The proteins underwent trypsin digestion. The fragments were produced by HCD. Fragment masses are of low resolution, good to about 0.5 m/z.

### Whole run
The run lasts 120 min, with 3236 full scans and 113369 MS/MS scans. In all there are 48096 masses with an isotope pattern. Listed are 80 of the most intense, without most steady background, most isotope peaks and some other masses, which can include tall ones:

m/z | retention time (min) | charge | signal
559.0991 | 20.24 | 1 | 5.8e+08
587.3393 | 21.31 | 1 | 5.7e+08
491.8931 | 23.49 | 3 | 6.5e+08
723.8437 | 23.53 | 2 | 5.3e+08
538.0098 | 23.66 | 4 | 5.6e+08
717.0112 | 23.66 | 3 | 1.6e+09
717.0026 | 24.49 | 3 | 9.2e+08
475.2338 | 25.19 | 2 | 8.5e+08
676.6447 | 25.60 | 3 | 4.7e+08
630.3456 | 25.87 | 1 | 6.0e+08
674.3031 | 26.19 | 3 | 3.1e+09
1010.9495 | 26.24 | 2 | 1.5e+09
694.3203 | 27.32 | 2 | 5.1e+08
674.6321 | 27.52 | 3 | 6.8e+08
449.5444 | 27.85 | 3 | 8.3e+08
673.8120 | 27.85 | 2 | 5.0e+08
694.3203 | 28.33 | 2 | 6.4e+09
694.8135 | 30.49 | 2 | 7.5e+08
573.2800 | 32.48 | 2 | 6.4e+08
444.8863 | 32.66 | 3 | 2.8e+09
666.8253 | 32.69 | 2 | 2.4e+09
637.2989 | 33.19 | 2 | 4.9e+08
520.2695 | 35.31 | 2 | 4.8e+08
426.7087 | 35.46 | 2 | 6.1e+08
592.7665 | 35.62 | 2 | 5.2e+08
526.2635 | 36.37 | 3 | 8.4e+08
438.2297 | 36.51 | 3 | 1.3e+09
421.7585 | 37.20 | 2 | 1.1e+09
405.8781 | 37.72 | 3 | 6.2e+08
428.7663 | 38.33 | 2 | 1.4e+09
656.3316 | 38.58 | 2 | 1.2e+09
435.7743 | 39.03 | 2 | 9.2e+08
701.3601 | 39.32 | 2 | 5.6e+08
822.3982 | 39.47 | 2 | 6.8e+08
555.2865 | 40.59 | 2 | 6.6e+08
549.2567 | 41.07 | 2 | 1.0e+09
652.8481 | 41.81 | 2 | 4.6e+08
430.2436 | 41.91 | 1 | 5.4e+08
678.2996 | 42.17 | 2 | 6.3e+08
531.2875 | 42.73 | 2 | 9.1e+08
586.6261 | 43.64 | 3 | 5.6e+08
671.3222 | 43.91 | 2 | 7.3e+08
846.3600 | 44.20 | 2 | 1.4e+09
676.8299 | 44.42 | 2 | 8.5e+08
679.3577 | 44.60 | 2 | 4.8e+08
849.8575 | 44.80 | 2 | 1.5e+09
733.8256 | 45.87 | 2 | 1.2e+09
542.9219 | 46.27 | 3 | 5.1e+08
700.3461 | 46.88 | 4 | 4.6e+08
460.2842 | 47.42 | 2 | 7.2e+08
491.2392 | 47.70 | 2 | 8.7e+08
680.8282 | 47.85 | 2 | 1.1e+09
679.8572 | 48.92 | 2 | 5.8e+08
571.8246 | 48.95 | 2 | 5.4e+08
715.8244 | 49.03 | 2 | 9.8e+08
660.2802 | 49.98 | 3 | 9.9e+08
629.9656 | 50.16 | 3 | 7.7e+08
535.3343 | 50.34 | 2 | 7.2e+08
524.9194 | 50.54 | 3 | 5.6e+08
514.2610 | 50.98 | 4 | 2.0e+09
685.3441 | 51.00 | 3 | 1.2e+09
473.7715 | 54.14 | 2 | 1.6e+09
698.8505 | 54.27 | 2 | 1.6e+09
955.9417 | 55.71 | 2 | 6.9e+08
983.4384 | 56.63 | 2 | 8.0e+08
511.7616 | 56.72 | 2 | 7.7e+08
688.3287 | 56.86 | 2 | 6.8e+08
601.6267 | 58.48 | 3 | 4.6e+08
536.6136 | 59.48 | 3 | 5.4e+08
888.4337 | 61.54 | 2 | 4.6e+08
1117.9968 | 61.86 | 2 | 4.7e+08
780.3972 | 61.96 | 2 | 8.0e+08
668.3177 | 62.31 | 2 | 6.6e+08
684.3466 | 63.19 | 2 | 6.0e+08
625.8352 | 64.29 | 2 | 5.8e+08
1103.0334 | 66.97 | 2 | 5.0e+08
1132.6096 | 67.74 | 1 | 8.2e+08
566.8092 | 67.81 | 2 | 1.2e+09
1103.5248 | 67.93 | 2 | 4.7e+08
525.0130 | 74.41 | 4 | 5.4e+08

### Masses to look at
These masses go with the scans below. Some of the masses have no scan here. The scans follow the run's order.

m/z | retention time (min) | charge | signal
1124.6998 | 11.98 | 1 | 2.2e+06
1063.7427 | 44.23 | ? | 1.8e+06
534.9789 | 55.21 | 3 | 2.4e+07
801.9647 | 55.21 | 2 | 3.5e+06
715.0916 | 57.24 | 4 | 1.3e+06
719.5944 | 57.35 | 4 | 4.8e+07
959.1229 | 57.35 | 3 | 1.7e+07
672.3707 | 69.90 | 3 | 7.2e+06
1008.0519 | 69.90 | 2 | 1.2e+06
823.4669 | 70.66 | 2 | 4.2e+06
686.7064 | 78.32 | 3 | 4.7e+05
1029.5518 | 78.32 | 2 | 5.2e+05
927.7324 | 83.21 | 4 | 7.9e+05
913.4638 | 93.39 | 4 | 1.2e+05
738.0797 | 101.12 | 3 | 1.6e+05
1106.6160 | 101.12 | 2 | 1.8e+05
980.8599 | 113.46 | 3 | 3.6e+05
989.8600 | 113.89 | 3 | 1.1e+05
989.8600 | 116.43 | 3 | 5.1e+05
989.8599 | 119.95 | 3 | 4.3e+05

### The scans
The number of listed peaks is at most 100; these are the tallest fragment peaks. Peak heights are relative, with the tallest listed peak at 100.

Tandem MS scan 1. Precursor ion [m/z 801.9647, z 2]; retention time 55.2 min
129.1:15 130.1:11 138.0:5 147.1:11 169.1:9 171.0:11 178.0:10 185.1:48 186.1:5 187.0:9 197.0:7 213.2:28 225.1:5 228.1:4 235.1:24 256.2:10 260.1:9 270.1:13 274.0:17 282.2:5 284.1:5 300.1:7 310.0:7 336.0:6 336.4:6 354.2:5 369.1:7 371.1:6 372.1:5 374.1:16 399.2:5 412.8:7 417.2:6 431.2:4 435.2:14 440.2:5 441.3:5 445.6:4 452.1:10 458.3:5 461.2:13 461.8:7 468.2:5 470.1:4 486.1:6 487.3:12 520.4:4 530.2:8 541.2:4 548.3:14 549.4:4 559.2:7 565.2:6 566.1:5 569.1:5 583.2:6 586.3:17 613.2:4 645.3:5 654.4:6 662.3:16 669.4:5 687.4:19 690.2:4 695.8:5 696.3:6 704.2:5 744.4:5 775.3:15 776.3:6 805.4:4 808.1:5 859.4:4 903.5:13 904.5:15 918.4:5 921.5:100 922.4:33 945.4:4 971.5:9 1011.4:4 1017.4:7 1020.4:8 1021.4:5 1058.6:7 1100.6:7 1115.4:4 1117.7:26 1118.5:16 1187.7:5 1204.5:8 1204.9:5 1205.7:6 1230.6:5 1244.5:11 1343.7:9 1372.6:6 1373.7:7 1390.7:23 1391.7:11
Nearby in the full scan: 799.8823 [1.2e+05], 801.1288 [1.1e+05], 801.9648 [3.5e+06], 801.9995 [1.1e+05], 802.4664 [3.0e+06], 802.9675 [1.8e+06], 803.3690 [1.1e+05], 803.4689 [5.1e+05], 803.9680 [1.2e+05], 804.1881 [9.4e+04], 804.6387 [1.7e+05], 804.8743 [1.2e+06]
Peptide matches:
#1 VLGESPVPHTVLNLK - 0.99
Matched peaks: y1 at 147.1, y2 at 260.1, y3 at 374.1, y4 at 487.3, y5 at 586.3, y6 at 687.4, y7++ at 412.8, y8 at 921.5, y8++ at 461.2, y10 at 1117.7, y13 at 1390.7, y13++ at 695.8, b2 at 213.2, b3 at 270.1, b4 at 399.2, b5 at 486.1, b13 at 1343.7, y1-H2O at 129.1, y6-H2O at 669.4, y8-H2O at 903.5, y8-NH3 at 904.5, y10-NH3 at 1100.6, y11-NH3 at 1187.7, y13-NH3 at 1373.7, b5-H2O at 468.2, a2 at 185.1, a4 at 371.1, a5 at 458.3, a7 at 654.4, y8 iso1 at 922.4, y10 iso1 at 1118.5, y13 iso1 at 1391.7

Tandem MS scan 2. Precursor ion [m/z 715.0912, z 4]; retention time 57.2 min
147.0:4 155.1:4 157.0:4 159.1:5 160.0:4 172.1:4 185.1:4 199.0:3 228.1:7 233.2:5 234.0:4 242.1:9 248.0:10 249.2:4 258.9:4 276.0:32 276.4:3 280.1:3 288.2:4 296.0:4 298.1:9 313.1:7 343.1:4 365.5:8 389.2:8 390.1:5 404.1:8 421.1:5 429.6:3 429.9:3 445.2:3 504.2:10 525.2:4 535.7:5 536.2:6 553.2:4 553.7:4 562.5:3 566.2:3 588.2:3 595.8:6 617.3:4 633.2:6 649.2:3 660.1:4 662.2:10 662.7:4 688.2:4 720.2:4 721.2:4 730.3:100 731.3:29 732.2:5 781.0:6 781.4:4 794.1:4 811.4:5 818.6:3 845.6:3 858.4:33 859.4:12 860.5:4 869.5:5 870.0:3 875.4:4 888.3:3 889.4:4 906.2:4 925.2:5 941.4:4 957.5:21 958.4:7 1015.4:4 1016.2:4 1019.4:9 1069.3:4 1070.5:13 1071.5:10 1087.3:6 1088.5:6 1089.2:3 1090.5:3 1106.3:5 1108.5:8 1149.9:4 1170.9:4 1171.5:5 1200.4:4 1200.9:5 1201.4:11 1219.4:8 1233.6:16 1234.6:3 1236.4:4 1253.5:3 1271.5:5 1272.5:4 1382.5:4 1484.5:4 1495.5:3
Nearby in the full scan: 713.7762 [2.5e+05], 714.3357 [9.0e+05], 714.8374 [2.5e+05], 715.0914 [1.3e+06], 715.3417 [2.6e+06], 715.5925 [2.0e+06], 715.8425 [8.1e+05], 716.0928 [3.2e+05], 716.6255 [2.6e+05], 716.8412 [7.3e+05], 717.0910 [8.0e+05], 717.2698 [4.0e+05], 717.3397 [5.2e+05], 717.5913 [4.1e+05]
Peptide matches:
#1 DC[+57.0215]LQALED[-18.0106]GHDTSSIYLVKPENTNR - 0.35
#2 DC[+57.0215]LQALEDGHD[-18.0106]TSSIYLVKPENTNR - 0.35
#3 DC[+57.0215]LQALE[-18.0106]DGHDTSSIYLVKPENTNR - 0.10
#4 something unlisted - 0.20
Matched peaks for the first candidate: y4 at 504.2, y5 at 633.2, y6 at 730.3, y6++ at 365.5, y7 at 858.4, y8 at 957.5, y9 at 1070.5, y10 at 1233.6, y14++ at 811.4, b2 at 276.0, b3 at 389.2, b5 at 588.2, b11 at 1236.4, y1-H2O at 157.0, a2 at 248.0, y6 iso1 at 731.3, y7 iso1 at 859.4, y8 iso1 at 958.4, y9 iso1 at 1071.5

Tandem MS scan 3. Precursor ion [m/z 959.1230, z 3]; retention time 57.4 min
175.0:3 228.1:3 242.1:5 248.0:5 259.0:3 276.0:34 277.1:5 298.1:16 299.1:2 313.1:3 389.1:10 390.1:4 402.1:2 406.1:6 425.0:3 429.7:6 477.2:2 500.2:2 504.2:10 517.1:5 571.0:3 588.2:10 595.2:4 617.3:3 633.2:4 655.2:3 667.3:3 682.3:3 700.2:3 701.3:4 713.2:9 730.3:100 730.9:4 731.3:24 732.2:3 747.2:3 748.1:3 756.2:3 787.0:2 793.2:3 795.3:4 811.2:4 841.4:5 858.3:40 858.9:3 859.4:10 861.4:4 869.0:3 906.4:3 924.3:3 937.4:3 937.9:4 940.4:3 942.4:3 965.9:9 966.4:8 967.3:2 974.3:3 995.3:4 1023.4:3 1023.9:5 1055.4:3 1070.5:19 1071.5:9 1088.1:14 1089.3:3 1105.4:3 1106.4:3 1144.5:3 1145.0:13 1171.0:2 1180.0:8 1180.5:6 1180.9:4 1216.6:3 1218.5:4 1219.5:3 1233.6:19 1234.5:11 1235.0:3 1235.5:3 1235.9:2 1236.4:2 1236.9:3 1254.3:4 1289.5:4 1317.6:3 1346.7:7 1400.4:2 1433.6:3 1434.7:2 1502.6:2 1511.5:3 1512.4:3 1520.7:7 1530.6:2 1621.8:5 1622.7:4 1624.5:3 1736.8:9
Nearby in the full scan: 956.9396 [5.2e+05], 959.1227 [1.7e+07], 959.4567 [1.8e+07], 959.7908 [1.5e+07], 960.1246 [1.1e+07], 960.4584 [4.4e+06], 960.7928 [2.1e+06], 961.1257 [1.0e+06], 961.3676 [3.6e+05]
Peptide matches:
#1 DC[+57.0215]LQALEDGHDTSSIYLVKPENTNR - 0.99
Matched peaks: y1 at 175.0, y4 at 504.2, y5 at 633.2, y6 at 730.3, y7 at 858.3, y7++ at 429.7, y9 at 1070.5, y10 at 1233.6, y10++ at 617.3, y11 at 1346.7, y13 at 1520.7, y14 at 1621.8, y15 at 1736.8, y15++ at 869.0, y16++ at 937.4, y17++ at 965.9, y18++ at 1023.4, y19++ at 1088.1, y20++ at 1145.0, y21++ at 1180.0, b2 at 276.0, b3 at 389.1, b4 at 517.1, b5 at 588.2, b6 at 701.3, y7-NH3 at 841.4, b4-NH3 at 500.2, b14-H2O at 1511.5, a2 at 248.0, y9 iso1 at 1071.5, y10 iso1 at 1234.5, b14-H2O iso1 at 1512.4, y14 iso1 at 1622.7

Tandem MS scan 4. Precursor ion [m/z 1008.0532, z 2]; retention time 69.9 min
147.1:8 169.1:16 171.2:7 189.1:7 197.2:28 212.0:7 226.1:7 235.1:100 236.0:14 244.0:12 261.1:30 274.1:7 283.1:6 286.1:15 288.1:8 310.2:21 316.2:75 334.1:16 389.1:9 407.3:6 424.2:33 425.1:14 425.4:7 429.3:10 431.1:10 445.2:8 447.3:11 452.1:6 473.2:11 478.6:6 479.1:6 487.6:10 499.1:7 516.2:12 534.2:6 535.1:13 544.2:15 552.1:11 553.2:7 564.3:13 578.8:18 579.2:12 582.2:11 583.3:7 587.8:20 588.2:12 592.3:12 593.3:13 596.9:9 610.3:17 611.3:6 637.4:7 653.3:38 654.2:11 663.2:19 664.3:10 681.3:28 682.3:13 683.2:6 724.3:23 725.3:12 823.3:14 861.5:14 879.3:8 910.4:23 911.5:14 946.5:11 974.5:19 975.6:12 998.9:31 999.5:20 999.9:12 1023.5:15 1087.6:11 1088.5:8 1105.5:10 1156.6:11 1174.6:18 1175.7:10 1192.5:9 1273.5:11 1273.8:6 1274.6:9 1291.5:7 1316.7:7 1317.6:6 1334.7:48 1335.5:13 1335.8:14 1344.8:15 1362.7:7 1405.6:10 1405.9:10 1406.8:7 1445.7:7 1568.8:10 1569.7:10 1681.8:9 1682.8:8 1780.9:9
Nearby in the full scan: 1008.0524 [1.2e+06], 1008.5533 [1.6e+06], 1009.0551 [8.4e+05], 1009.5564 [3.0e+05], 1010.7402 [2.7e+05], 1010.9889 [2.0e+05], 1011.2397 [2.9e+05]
Peptide matches:
#1 HPVLYAPTILSVATQYNK - 0.99
Matched peaks: y1 at 147.1, y2 at 261.1, y3 at 424.2, y4 at 552.1, y5 at 653.3, y6 at 724.3, y7 at 823.3, y8 at 910.4, y9 at 1023.5, y12 at 1334.7, y13 at 1405.6, y14 at 1568.8, y15 at 1681.8, y16 at 1780.9, b2 at 235.1, b3 at 334.1, b4 at 447.3, b5 at 610.3, b6 at 681.3, b8 at 879.3, b10 at 1105.5, b11 at 1192.5, b11++ at 596.9, b13 at 1362.7, y2-NH3 at 244.0, y3-NH3 at 407.3, y4-H2O at 534.2, y4-NH3 at 535.1, y12-H2O at 1316.7, b3-H2O at 316.2, b4-H2O at 429.3, b5-H2O at 592.3, b6-H2O at 663.2, b8-H2O at 861.5, b9-H2O at 974.5, b10-H2O at 1087.6, b11-H2O at 1174.6, b12-H2O at 1273.8, b12-H2O++ at 637.4, b13-H2O at 1344.8, b14-H2O at 1445.7, a5 at 582.2, precursor-H2O++ at 998.9, b5 iso1 at 611.3, y5 iso1 at 654.2, b6-H2O iso1 at 664.3, b6 iso1 at 682.3, y6 iso1 at 725.3, y8 iso1 at 911.5, b9-H2O iso1 at 975.6, b10-H2O iso1 at 1088.5, b11-H2O iso1 at 1175.7, y14 iso1 at 1569.7, y15 iso1 at 1682.8

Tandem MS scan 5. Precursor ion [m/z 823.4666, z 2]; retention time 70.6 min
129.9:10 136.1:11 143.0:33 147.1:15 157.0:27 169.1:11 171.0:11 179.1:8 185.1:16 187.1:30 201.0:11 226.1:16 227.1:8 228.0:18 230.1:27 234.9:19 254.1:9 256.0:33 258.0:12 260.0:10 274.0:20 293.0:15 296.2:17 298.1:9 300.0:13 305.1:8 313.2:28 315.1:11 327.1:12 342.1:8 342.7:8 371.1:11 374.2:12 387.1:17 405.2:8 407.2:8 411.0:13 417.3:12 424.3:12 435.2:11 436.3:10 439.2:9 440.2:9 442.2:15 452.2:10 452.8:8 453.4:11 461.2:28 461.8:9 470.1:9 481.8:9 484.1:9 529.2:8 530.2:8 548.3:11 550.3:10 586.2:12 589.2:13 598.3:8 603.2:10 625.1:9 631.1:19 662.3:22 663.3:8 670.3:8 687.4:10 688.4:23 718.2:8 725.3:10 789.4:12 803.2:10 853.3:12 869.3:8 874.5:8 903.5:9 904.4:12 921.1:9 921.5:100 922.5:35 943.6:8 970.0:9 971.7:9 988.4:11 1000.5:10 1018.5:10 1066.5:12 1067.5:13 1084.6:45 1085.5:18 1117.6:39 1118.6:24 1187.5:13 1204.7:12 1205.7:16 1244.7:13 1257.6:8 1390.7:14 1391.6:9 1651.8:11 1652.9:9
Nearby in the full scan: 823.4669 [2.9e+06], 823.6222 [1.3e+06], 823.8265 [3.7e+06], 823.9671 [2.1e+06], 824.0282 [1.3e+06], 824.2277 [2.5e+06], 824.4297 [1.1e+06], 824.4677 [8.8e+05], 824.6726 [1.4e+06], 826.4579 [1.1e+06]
Relative to scan 1, the neutral mass is about 43.00 Da heavier. The peaks in common include that scan's y1, y2, y3, y6, y8, y10 and y13. Shifted by that mass: that scan's b2 to 256.0, b3 to 313.2, b4 to 442.2, b5 to 529.2.
Peptide matches:
#1 [+43.0058]-VLGESPVPHTVLNLK - 0.90
Matched peaks: y1 at 147.1, y2 at 260.0, y3 at 374.2, y6 at 687.4, y8 at 921.5, y10 at 1117.6, y11 at 1204.7, y13 at 1390.7, b1 at 143.0, b2 at 256.0, b3 at 313.2, b4 at 442.2, b5 at 529.2, b7 at 725.3, y6-NH3 at 670.3, y8-H2O at 903.5, a2 at 228.0, a6 at 598.3, a12 at 1244.7, y8 iso1 at 922.5, y10 iso1 at 1118.6, y13 iso1 at 1391.6

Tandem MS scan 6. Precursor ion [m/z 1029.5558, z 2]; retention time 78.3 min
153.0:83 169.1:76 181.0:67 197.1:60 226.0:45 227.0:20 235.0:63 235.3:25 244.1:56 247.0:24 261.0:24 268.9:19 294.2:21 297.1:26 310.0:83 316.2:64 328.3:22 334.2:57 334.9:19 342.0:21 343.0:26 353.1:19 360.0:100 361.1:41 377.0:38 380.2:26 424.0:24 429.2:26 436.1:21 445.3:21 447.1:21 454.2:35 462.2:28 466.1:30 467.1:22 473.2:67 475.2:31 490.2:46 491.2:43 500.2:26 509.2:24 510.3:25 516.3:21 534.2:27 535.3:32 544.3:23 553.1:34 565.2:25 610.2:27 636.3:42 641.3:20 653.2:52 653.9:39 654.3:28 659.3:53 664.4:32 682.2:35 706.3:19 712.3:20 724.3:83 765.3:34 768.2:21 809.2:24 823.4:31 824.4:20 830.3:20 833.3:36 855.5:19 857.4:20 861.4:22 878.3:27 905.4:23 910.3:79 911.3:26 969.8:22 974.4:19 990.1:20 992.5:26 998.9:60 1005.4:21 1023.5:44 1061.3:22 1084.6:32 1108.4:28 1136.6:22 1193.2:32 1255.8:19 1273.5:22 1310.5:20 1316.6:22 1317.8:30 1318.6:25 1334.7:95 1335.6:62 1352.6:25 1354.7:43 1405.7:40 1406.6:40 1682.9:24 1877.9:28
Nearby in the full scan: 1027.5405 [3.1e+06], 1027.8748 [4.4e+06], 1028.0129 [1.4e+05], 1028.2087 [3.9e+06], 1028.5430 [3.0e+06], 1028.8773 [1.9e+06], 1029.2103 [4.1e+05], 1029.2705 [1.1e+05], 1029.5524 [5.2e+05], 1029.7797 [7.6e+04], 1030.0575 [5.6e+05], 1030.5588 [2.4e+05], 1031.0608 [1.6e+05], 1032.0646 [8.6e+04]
Relative to scan 4, the neutral mass is about 43.01 Da heavier. Recurring here: that scan's y2, y7, y8, y9, y12 and y13. Shifted by that mass: that scan's b3 to 377.0, b4 to 490.2.
Peptide matches:
#1 [+43.0058]-HPVLYAPTILSVATQYNK - 0.80
#2 something unlisted - 0.20
Matched peaks: y2 at 261.0, y7 at 823.4, y8 at 910.3, y9 at 1023.5, y10 at 1136.6, y12 at 1334.7, y13 at 1405.7, y17 at 1877.9, b1 at 181.0, b3 at 377.0, b4 at 490.2, y2-NH3 at 244.1, y4-H2O at 534.2, y9-H2O at 1005.4, b8-NH3 at 905.4, a1 at 153.0, a4 at 462.2, y5 or b5 at 653.2, b6-H2O or y6-H2O at 706.3, y6 or b6 at 724.3, b12-H2O or y12-H2O at 1316.6, y7 iso1 at 824.4, y8 iso1 at 911.3, y12 iso1 at 1335.6, y13 iso1 at 1406.6

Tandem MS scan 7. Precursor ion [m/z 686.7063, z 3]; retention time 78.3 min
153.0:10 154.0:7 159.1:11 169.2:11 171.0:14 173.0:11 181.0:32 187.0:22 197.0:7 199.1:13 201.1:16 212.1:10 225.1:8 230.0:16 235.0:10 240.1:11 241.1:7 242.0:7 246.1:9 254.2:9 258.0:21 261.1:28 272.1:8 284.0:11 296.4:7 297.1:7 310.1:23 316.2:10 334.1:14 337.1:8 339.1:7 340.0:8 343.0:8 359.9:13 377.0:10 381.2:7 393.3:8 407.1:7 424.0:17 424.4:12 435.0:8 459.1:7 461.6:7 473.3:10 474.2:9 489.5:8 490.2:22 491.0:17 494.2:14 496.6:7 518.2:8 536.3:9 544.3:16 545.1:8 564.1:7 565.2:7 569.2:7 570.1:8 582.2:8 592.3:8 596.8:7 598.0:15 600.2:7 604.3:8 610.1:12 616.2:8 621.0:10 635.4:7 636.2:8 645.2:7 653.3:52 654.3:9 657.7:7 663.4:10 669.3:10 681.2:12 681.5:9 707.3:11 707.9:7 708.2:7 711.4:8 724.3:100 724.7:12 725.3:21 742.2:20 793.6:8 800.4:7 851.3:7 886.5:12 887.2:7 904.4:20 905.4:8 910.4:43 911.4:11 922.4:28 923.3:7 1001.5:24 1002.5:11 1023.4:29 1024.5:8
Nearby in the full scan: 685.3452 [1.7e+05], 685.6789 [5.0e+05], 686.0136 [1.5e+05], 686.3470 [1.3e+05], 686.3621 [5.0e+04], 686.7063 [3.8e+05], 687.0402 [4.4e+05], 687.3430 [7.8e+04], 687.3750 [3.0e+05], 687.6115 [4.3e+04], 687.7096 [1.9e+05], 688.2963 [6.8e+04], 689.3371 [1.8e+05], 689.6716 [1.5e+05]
Peptide matches: unassigned

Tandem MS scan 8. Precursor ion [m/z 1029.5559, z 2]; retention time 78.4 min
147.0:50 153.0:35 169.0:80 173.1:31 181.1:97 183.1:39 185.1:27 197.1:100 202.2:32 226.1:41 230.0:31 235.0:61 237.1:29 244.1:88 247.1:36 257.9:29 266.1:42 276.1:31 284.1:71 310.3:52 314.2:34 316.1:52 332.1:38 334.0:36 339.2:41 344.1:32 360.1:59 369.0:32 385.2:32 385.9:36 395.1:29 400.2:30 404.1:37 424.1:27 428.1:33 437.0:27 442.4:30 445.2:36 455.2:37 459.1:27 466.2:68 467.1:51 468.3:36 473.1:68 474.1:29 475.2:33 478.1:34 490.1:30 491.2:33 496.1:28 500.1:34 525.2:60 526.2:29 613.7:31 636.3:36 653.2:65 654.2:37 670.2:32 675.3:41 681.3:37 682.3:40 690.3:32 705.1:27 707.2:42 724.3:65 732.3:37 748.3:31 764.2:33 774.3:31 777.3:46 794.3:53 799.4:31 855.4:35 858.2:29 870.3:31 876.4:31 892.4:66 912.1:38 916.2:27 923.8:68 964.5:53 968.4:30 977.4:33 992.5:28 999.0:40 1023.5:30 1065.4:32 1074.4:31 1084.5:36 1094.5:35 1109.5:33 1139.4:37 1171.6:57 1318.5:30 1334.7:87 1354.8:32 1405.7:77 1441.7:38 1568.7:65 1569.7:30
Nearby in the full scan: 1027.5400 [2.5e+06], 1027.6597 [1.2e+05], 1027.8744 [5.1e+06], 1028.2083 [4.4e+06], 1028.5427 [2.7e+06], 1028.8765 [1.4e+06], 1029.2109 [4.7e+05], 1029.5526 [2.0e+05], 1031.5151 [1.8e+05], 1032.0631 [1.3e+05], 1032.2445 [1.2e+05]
Peptide matches: no reliable match

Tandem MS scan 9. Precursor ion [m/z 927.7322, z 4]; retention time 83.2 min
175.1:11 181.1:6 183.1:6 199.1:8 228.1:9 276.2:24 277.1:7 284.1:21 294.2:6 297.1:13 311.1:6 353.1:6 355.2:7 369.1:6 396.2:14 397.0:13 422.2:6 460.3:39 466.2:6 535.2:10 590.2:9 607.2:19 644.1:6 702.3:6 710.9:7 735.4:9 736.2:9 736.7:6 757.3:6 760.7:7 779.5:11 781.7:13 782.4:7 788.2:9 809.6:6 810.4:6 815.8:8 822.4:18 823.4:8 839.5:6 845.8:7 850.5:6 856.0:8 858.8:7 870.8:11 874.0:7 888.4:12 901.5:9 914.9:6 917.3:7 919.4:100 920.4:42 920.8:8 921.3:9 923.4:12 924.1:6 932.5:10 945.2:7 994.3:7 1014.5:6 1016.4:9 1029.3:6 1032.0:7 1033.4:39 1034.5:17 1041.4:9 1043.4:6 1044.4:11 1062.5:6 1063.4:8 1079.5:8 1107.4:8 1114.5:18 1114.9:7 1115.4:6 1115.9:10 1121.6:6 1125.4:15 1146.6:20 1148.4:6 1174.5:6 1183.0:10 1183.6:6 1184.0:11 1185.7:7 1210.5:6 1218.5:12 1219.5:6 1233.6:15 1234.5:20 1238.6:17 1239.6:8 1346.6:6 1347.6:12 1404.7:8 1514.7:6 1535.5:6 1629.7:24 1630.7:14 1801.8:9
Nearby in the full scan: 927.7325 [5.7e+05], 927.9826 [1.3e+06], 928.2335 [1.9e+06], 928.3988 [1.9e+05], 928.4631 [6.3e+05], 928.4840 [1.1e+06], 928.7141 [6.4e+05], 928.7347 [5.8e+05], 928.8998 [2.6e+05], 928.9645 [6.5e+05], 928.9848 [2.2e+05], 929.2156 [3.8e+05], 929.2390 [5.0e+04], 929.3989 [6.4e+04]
Peptide matches:
#1 LPM[+57.0215]IQLGFC[+57.0215]IIHAENGVKPEGLSLNPSQFLGDR - 0.45
#2 LPMIQLGFC[+57.0215]IIH[+57.0215]AENGVKPEGLSLNPSQFLGDR - 0.15
#3 something unlisted - 0.40
Matched peaks for the first candidate: y1 at 175.1, y4 at 460.3, y5 at 607.2, y6 at 735.4, y7 at 822.4, y8 at 919.4, y9 at 1033.4, y10 at 1146.6, y11 at 1233.6, y12 at 1346.6, y15 at 1629.7, y19++ at 1014.5, y21++ at 1114.5, y22++ at 1183.0, b7 at 810.4, b21+++ at 788.2, b22++ at 1238.6, y5-NH3 at 590.2, y8-H2O at 901.5, y9-NH3 at 1016.4, y14-H2O at 1514.7, a2 at 183.1, precursor-H2O++++ at 923.4, y7 iso1 at 823.4, y8 iso1 at 920.4, y9 iso1 at 1034.5, y15 iso1 at 1630.7

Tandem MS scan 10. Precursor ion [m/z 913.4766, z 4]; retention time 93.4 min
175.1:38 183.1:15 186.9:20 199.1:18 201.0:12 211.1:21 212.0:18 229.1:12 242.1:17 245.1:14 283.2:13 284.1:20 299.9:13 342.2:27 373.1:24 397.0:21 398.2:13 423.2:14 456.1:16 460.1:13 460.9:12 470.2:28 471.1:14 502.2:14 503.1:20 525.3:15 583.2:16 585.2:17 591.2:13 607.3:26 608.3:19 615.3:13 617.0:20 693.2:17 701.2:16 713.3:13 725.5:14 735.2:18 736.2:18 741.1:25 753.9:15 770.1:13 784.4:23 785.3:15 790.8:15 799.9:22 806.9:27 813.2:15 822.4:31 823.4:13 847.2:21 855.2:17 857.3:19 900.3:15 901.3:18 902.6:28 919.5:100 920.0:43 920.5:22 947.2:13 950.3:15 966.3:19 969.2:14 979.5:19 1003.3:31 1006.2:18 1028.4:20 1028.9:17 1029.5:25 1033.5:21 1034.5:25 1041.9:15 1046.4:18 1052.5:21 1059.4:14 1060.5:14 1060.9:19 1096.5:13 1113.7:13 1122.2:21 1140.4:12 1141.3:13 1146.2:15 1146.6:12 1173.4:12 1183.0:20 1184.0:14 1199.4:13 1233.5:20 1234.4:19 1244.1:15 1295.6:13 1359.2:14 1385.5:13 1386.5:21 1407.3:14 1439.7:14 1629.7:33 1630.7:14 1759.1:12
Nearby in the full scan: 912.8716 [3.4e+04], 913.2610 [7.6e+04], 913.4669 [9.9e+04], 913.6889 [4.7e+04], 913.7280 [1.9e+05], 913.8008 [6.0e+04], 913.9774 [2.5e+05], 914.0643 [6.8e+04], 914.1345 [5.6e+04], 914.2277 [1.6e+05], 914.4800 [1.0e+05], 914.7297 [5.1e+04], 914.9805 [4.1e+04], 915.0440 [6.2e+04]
Peptide matches:
#1 LPMIQLGFC[+57.0215]IIHAENGVKPEGLSLNPSQFLGDR - 0.99
Matched peaks: y1 at 175.1, y5 at 607.3, y6 at 735.2, y7 at 822.4, y8 at 919.5, y9 at 1033.5, y10 at 1146.6, y11 at 1233.5, y15 at 1629.7, y22++ at 1183.0, b2 at 211.1, b3 at 342.2, b5 at 583.2, b9 at 1060.5, y17-H2O++ at 920.0, b23-H2O++ at 1244.1, a2 at 183.1, y4 or y8++ at 460.1, y7 iso1 at 823.4, y11 iso1 at 1234.4, y15 iso1 at 1630.7

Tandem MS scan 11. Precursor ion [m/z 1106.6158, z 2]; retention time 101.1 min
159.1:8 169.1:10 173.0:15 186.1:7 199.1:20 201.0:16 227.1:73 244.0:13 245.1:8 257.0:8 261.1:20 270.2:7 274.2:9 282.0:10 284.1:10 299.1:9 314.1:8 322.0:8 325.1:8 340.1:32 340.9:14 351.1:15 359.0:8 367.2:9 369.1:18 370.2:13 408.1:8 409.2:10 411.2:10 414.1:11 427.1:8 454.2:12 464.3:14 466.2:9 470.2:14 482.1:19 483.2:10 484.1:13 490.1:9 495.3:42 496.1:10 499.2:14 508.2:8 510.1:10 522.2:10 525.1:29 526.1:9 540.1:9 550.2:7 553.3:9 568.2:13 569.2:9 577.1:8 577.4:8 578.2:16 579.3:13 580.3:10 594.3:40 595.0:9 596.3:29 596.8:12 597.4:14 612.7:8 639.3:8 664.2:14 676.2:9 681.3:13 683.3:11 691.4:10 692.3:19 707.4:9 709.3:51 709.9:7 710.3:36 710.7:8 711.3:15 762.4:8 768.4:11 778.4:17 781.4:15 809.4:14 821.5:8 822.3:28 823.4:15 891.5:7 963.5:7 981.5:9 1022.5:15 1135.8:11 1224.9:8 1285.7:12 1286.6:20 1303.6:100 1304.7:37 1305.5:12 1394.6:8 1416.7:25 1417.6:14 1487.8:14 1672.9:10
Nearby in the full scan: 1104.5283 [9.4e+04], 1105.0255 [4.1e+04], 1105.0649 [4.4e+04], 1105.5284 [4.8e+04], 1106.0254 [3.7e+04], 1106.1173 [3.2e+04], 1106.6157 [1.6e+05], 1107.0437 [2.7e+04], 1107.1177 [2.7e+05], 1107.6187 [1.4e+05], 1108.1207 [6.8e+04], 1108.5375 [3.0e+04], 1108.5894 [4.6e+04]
Peptide matches:
#1 SLPELGQALPALSILDVSFNK - 0.99
Matched peaks: y2 at 261.1, y3 at 408.1, y4 at 495.3, y5 at 594.3, y6 at 709.3, y7 at 822.3, y9 at 1022.5, y10++ at 568.2, y12 at 1303.6, y13 at 1416.7, y14 at 1487.8, y16 at 1672.9, b2 at 201.0, b4 at 427.1, b5 at 540.1, y6-NH3 at 692.3, y12-NH3 at 1286.6, b4-H2O at 409.2, b5-H2O at 522.2, b8-H2O at 778.4, b9-H2O at 891.5, a2 at 173.0, a3 at 270.2, a8 at 768.4, y4 iso1 at 496.1, y7 iso1 at 823.4, y12 iso1 at 1304.7, y13 iso1 at 1417.6

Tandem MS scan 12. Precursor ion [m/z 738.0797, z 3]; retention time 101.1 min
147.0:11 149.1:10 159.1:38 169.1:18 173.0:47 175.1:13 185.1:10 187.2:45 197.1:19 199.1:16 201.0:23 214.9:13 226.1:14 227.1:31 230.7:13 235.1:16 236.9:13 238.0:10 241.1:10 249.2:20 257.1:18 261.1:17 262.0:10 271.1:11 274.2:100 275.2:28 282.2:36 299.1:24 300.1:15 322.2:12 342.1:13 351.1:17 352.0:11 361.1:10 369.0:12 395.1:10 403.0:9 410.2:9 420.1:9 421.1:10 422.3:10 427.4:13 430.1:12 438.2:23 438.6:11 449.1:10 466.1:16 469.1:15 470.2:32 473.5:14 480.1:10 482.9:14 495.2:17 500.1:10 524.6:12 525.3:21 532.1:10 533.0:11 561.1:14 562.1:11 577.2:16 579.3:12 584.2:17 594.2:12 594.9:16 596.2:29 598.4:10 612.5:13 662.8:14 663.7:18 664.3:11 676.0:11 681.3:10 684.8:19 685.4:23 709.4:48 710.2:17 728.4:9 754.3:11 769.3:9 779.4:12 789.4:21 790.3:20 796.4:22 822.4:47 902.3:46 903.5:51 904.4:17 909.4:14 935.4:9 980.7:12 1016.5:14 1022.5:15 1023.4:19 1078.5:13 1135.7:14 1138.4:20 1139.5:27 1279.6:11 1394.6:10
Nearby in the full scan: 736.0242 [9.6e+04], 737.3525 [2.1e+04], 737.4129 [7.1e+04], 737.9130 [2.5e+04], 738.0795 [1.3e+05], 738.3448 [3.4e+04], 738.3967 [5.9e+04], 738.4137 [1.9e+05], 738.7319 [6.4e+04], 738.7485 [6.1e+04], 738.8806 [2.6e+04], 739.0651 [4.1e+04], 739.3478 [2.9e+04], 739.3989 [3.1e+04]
Same neutral mass as scan 11, in a different charge state and at about the same time. Recurring here: that scan's b2, b4, y2, y4, y5, y6, y7 and y9.
Peptide matches:
#1 SLPELGQALPALSILDVSFNK - 0.99
Matched peaks: y1 at 147.0, y2 at 261.1, y4 at 495.2, y5 at 594.2, y6 at 709.4, y7 at 822.4, y8 at 935.4, y9 at 1022.5, y10 at 1135.7, b2 at 201.0, b4 at 427.4, b8 at 796.4, b9 at 909.4, b18++ at 903.5, y5-NH3 at 577.2, b6-H2O at 579.3, b8-NH3 at 779.4, a2 at 173.0, y6 iso1 at 710.2

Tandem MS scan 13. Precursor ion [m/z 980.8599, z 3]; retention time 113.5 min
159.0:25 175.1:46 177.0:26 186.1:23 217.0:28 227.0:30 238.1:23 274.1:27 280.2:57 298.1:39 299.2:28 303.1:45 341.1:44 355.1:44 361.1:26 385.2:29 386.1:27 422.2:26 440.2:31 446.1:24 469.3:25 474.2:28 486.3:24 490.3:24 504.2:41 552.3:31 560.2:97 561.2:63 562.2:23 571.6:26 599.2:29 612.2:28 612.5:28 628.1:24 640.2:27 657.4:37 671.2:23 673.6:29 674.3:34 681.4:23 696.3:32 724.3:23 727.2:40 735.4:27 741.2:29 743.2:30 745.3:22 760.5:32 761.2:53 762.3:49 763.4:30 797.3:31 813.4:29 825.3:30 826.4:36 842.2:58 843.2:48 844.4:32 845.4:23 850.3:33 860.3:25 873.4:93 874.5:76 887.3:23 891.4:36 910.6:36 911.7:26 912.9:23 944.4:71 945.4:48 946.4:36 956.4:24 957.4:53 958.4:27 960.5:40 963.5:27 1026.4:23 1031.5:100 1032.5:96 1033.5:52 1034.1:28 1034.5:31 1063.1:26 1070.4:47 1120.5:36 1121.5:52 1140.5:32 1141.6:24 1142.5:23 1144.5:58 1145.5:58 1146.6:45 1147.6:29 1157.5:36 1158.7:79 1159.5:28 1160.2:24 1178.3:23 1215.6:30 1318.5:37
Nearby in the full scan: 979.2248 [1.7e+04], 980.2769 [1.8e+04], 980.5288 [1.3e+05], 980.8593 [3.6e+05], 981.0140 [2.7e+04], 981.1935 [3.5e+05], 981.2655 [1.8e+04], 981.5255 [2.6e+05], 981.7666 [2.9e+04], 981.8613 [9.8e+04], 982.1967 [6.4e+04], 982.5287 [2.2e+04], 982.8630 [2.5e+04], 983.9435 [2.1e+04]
Peptide matches:
#1 SGESPTAN[+0.9840]VLLSPLSVATALSALSLGAEQR - 0.55
#2 SGESPTANVLLSPLSVATALSALSLGAEQR via the M+1 peak - 0.30
#3 something unlisted - 0.15
Matched peaks for the first candidate: y1 at 175.1, y2 at 303.1, y5 at 560.2, y8 at 873.4, y9 at 944.4, y10 at 1031.5, y11 at 1144.5, y12 at 1215.6, b3 at 274.1, b4 at 361.1, b8 at 745.3, b10 at 957.4, b11 at 1070.4, b12 at 1157.5, b17++ at 813.4, b7-H2O at 612.2, y9 iso1 at 945.4, b10 iso1 at 958.4

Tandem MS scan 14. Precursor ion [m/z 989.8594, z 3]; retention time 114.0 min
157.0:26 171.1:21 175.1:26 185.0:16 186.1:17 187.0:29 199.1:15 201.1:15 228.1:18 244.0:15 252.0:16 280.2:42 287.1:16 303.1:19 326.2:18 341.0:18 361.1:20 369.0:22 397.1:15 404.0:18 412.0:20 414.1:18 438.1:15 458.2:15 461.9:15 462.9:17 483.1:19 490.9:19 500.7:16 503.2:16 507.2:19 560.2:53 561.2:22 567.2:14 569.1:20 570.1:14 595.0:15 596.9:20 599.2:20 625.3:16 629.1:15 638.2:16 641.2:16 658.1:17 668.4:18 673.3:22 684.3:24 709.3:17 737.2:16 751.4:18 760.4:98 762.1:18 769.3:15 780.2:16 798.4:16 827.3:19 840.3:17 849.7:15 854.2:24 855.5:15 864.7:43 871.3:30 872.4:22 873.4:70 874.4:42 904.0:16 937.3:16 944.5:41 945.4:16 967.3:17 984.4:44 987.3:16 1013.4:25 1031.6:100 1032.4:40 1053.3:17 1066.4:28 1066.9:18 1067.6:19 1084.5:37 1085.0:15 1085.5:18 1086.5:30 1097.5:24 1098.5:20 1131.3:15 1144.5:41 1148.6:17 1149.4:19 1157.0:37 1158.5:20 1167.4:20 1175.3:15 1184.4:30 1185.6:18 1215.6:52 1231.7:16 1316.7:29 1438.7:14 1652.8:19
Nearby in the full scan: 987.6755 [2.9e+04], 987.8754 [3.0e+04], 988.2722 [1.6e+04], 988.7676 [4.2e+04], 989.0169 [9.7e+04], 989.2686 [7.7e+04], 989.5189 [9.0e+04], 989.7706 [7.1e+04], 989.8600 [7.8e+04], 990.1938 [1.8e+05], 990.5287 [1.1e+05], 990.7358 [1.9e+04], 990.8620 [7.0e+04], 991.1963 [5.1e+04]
Peptide matches:
#1 SGESPT[+27.9949]ANVLLSPLSVATALSALSLGAEQR - 0.80
#2 SGES[+27.9949]PTANVLLSPLSVATALSALSLGAEQR - 0.05
#3 something unlisted - 0.15
Matched peaks for the first candidate: y1 at 175.1, y2 at 303.1, y4 at 503.2, y5 at 560.2, y6 at 673.3, y7 at 760.4, y8 at 873.4, y9 at 944.5, y10 at 1031.6, y11 at 1144.5, y12 at 1215.6, y13 at 1316.7, b4 at 361.1, b5 at 458.2, b7 at 658.1, b9 at 871.3, b10 at 984.4, b11 at 1097.5, y3-H2O at 414.1, y5 iso1 at 561.2, y8 iso1 at 874.4, y9 iso1 at 945.4, y10 iso1 at 1032.4

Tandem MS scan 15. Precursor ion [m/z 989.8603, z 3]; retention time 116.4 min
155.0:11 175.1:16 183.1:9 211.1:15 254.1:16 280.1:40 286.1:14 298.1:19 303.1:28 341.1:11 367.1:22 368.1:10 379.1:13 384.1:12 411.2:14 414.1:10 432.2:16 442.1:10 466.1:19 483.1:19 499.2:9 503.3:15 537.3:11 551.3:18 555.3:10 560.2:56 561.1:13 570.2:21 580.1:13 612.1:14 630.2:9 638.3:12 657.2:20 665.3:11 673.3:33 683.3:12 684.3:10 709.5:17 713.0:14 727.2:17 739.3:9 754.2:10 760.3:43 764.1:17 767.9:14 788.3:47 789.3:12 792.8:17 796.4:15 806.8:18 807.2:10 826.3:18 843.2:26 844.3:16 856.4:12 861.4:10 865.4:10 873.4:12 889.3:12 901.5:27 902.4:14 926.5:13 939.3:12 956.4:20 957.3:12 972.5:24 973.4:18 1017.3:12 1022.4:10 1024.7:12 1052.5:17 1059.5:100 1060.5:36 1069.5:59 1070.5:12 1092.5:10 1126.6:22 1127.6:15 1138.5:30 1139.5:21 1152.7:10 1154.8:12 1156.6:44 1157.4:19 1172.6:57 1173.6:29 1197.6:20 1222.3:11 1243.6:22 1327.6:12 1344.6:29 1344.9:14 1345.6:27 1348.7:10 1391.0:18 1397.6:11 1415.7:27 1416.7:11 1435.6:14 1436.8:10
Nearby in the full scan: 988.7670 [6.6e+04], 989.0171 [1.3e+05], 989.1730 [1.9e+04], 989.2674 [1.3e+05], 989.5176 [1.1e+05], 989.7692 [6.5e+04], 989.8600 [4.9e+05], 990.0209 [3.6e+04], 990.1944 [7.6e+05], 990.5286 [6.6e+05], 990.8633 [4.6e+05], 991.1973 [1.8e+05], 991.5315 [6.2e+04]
Peptide matches:
#1 SGESPTANVLLSPLSVATALSALS[+27.9949]LGAEQR - 0.80
#2 SGESPTANVLLSPLSVATALS[+27.9949]ALSLGAEQR - 0.10
#3 something unlisted - 0.10
Matched peaks for the first candidate: y1 at 175.1, y2 at 303.1, y3 at 432.2, y4 at 503.3, y5 at 560.2, y6 at 673.3, y7 at 788.3, y8 at 901.5, y9 at 972.5, y10 at 1059.5, y11 at 1172.6, y12 at 1243.6, y13 at 1344.6, y14 at 1415.7, b6++ at 280.1, b7 at 630.2, b9 at 843.2, b10 at 956.4, b11 at 1069.5, b12 at 1156.6, y2-NH3 at 286.1, y3-H2O at 414.1, y13-NH3 at 1327.6, b9-NH3 at 826.3, b10-NH3 at 939.3, b11-NH3 at 1052.5, b12-H2O at 1138.5, b8-NH3 or b15++ at 727.2, y14-H2O or b29++ at 1397.6, y5 iso1 at 561.1, y7 iso1 at 789.3, b9 iso1 at 844.3, y8 iso1 at 902.4, b10 iso1 at 957.3, y9 iso1 at 973.4, y10 iso1 at 1060.5, b11 iso1 at 1070.5, y11 iso1 at 1173.6, y14 iso1 at 1416.7

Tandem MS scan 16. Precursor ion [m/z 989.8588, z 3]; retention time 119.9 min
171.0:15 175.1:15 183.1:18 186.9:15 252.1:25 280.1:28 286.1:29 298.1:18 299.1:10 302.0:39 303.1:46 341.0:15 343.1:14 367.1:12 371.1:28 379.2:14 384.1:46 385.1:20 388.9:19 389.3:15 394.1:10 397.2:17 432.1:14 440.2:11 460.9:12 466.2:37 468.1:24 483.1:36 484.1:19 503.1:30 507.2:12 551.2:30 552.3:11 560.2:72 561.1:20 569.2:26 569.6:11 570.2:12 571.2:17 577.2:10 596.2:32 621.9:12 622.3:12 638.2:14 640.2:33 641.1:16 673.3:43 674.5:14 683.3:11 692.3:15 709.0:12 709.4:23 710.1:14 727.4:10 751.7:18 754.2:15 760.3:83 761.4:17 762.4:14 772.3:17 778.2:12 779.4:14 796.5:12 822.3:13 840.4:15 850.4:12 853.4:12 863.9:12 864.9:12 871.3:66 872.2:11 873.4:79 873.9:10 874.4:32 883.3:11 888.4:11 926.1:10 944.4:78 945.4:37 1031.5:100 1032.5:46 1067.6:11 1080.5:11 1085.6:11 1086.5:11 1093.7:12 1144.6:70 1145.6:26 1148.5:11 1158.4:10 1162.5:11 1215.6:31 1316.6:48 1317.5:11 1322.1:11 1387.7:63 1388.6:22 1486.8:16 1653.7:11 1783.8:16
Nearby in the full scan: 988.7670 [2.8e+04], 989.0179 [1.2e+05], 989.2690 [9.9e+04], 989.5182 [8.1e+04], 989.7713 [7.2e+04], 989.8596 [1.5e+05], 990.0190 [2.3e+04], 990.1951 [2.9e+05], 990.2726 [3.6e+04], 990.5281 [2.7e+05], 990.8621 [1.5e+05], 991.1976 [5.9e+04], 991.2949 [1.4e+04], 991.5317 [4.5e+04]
Peptide matches: none found

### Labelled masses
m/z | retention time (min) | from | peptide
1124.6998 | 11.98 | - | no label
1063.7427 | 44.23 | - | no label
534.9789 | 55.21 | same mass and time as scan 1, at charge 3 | VLGESPVPHTVLNLK
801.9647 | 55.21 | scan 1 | VLGESPVPHTVLNLK
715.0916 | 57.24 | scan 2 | DC[+57.0215]LQALED[-18.0106]GHDTSSIYLVKPENTNR (site uncertain)
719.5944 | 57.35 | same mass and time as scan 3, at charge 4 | DC[+57.0215]LQALEDGHDTSSIYLVKPENTNR
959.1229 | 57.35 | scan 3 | DC[+57.0215]LQALEDGHDTSSIYLVKPENTNR
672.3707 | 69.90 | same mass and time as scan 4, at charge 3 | HPVLYAPTILSVATQYNK
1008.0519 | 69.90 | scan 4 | HPVLYAPTILSVATQYNK
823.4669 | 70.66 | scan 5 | [+43.0058]-VLGESPVPHTVLNLK
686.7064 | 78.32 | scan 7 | no label
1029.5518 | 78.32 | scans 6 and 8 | [+43.0058]-HPVLYAPTILSVATQYNK (uncertain)
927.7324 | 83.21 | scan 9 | LPM[+57.0215]IQLGFC[+57.0215]IIHAENGVKPEGLSLNPSQFLGDR (only a guess)
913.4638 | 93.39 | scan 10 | LPMIQLGFC[+57.0215]IIHAENGVKPEGLSLNPSQFLGDR
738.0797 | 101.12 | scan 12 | SLPELGQALPALSILDVSFNK
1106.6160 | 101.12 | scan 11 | SLPELGQALPALSILDVSFNK
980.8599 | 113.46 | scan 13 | SGESPTAN[+0.9840]VLLSPLSVATALSALSLGAEQR (uncertain)
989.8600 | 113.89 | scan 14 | SGESPT[+27.9949]ANVLLSPLSVATALSALSLGAEQR (site uncertain)
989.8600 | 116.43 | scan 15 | SGESPTANVLLSPLSVATALSALS[+27.9949]LGAEQR (site uncertain)
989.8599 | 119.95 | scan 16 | no label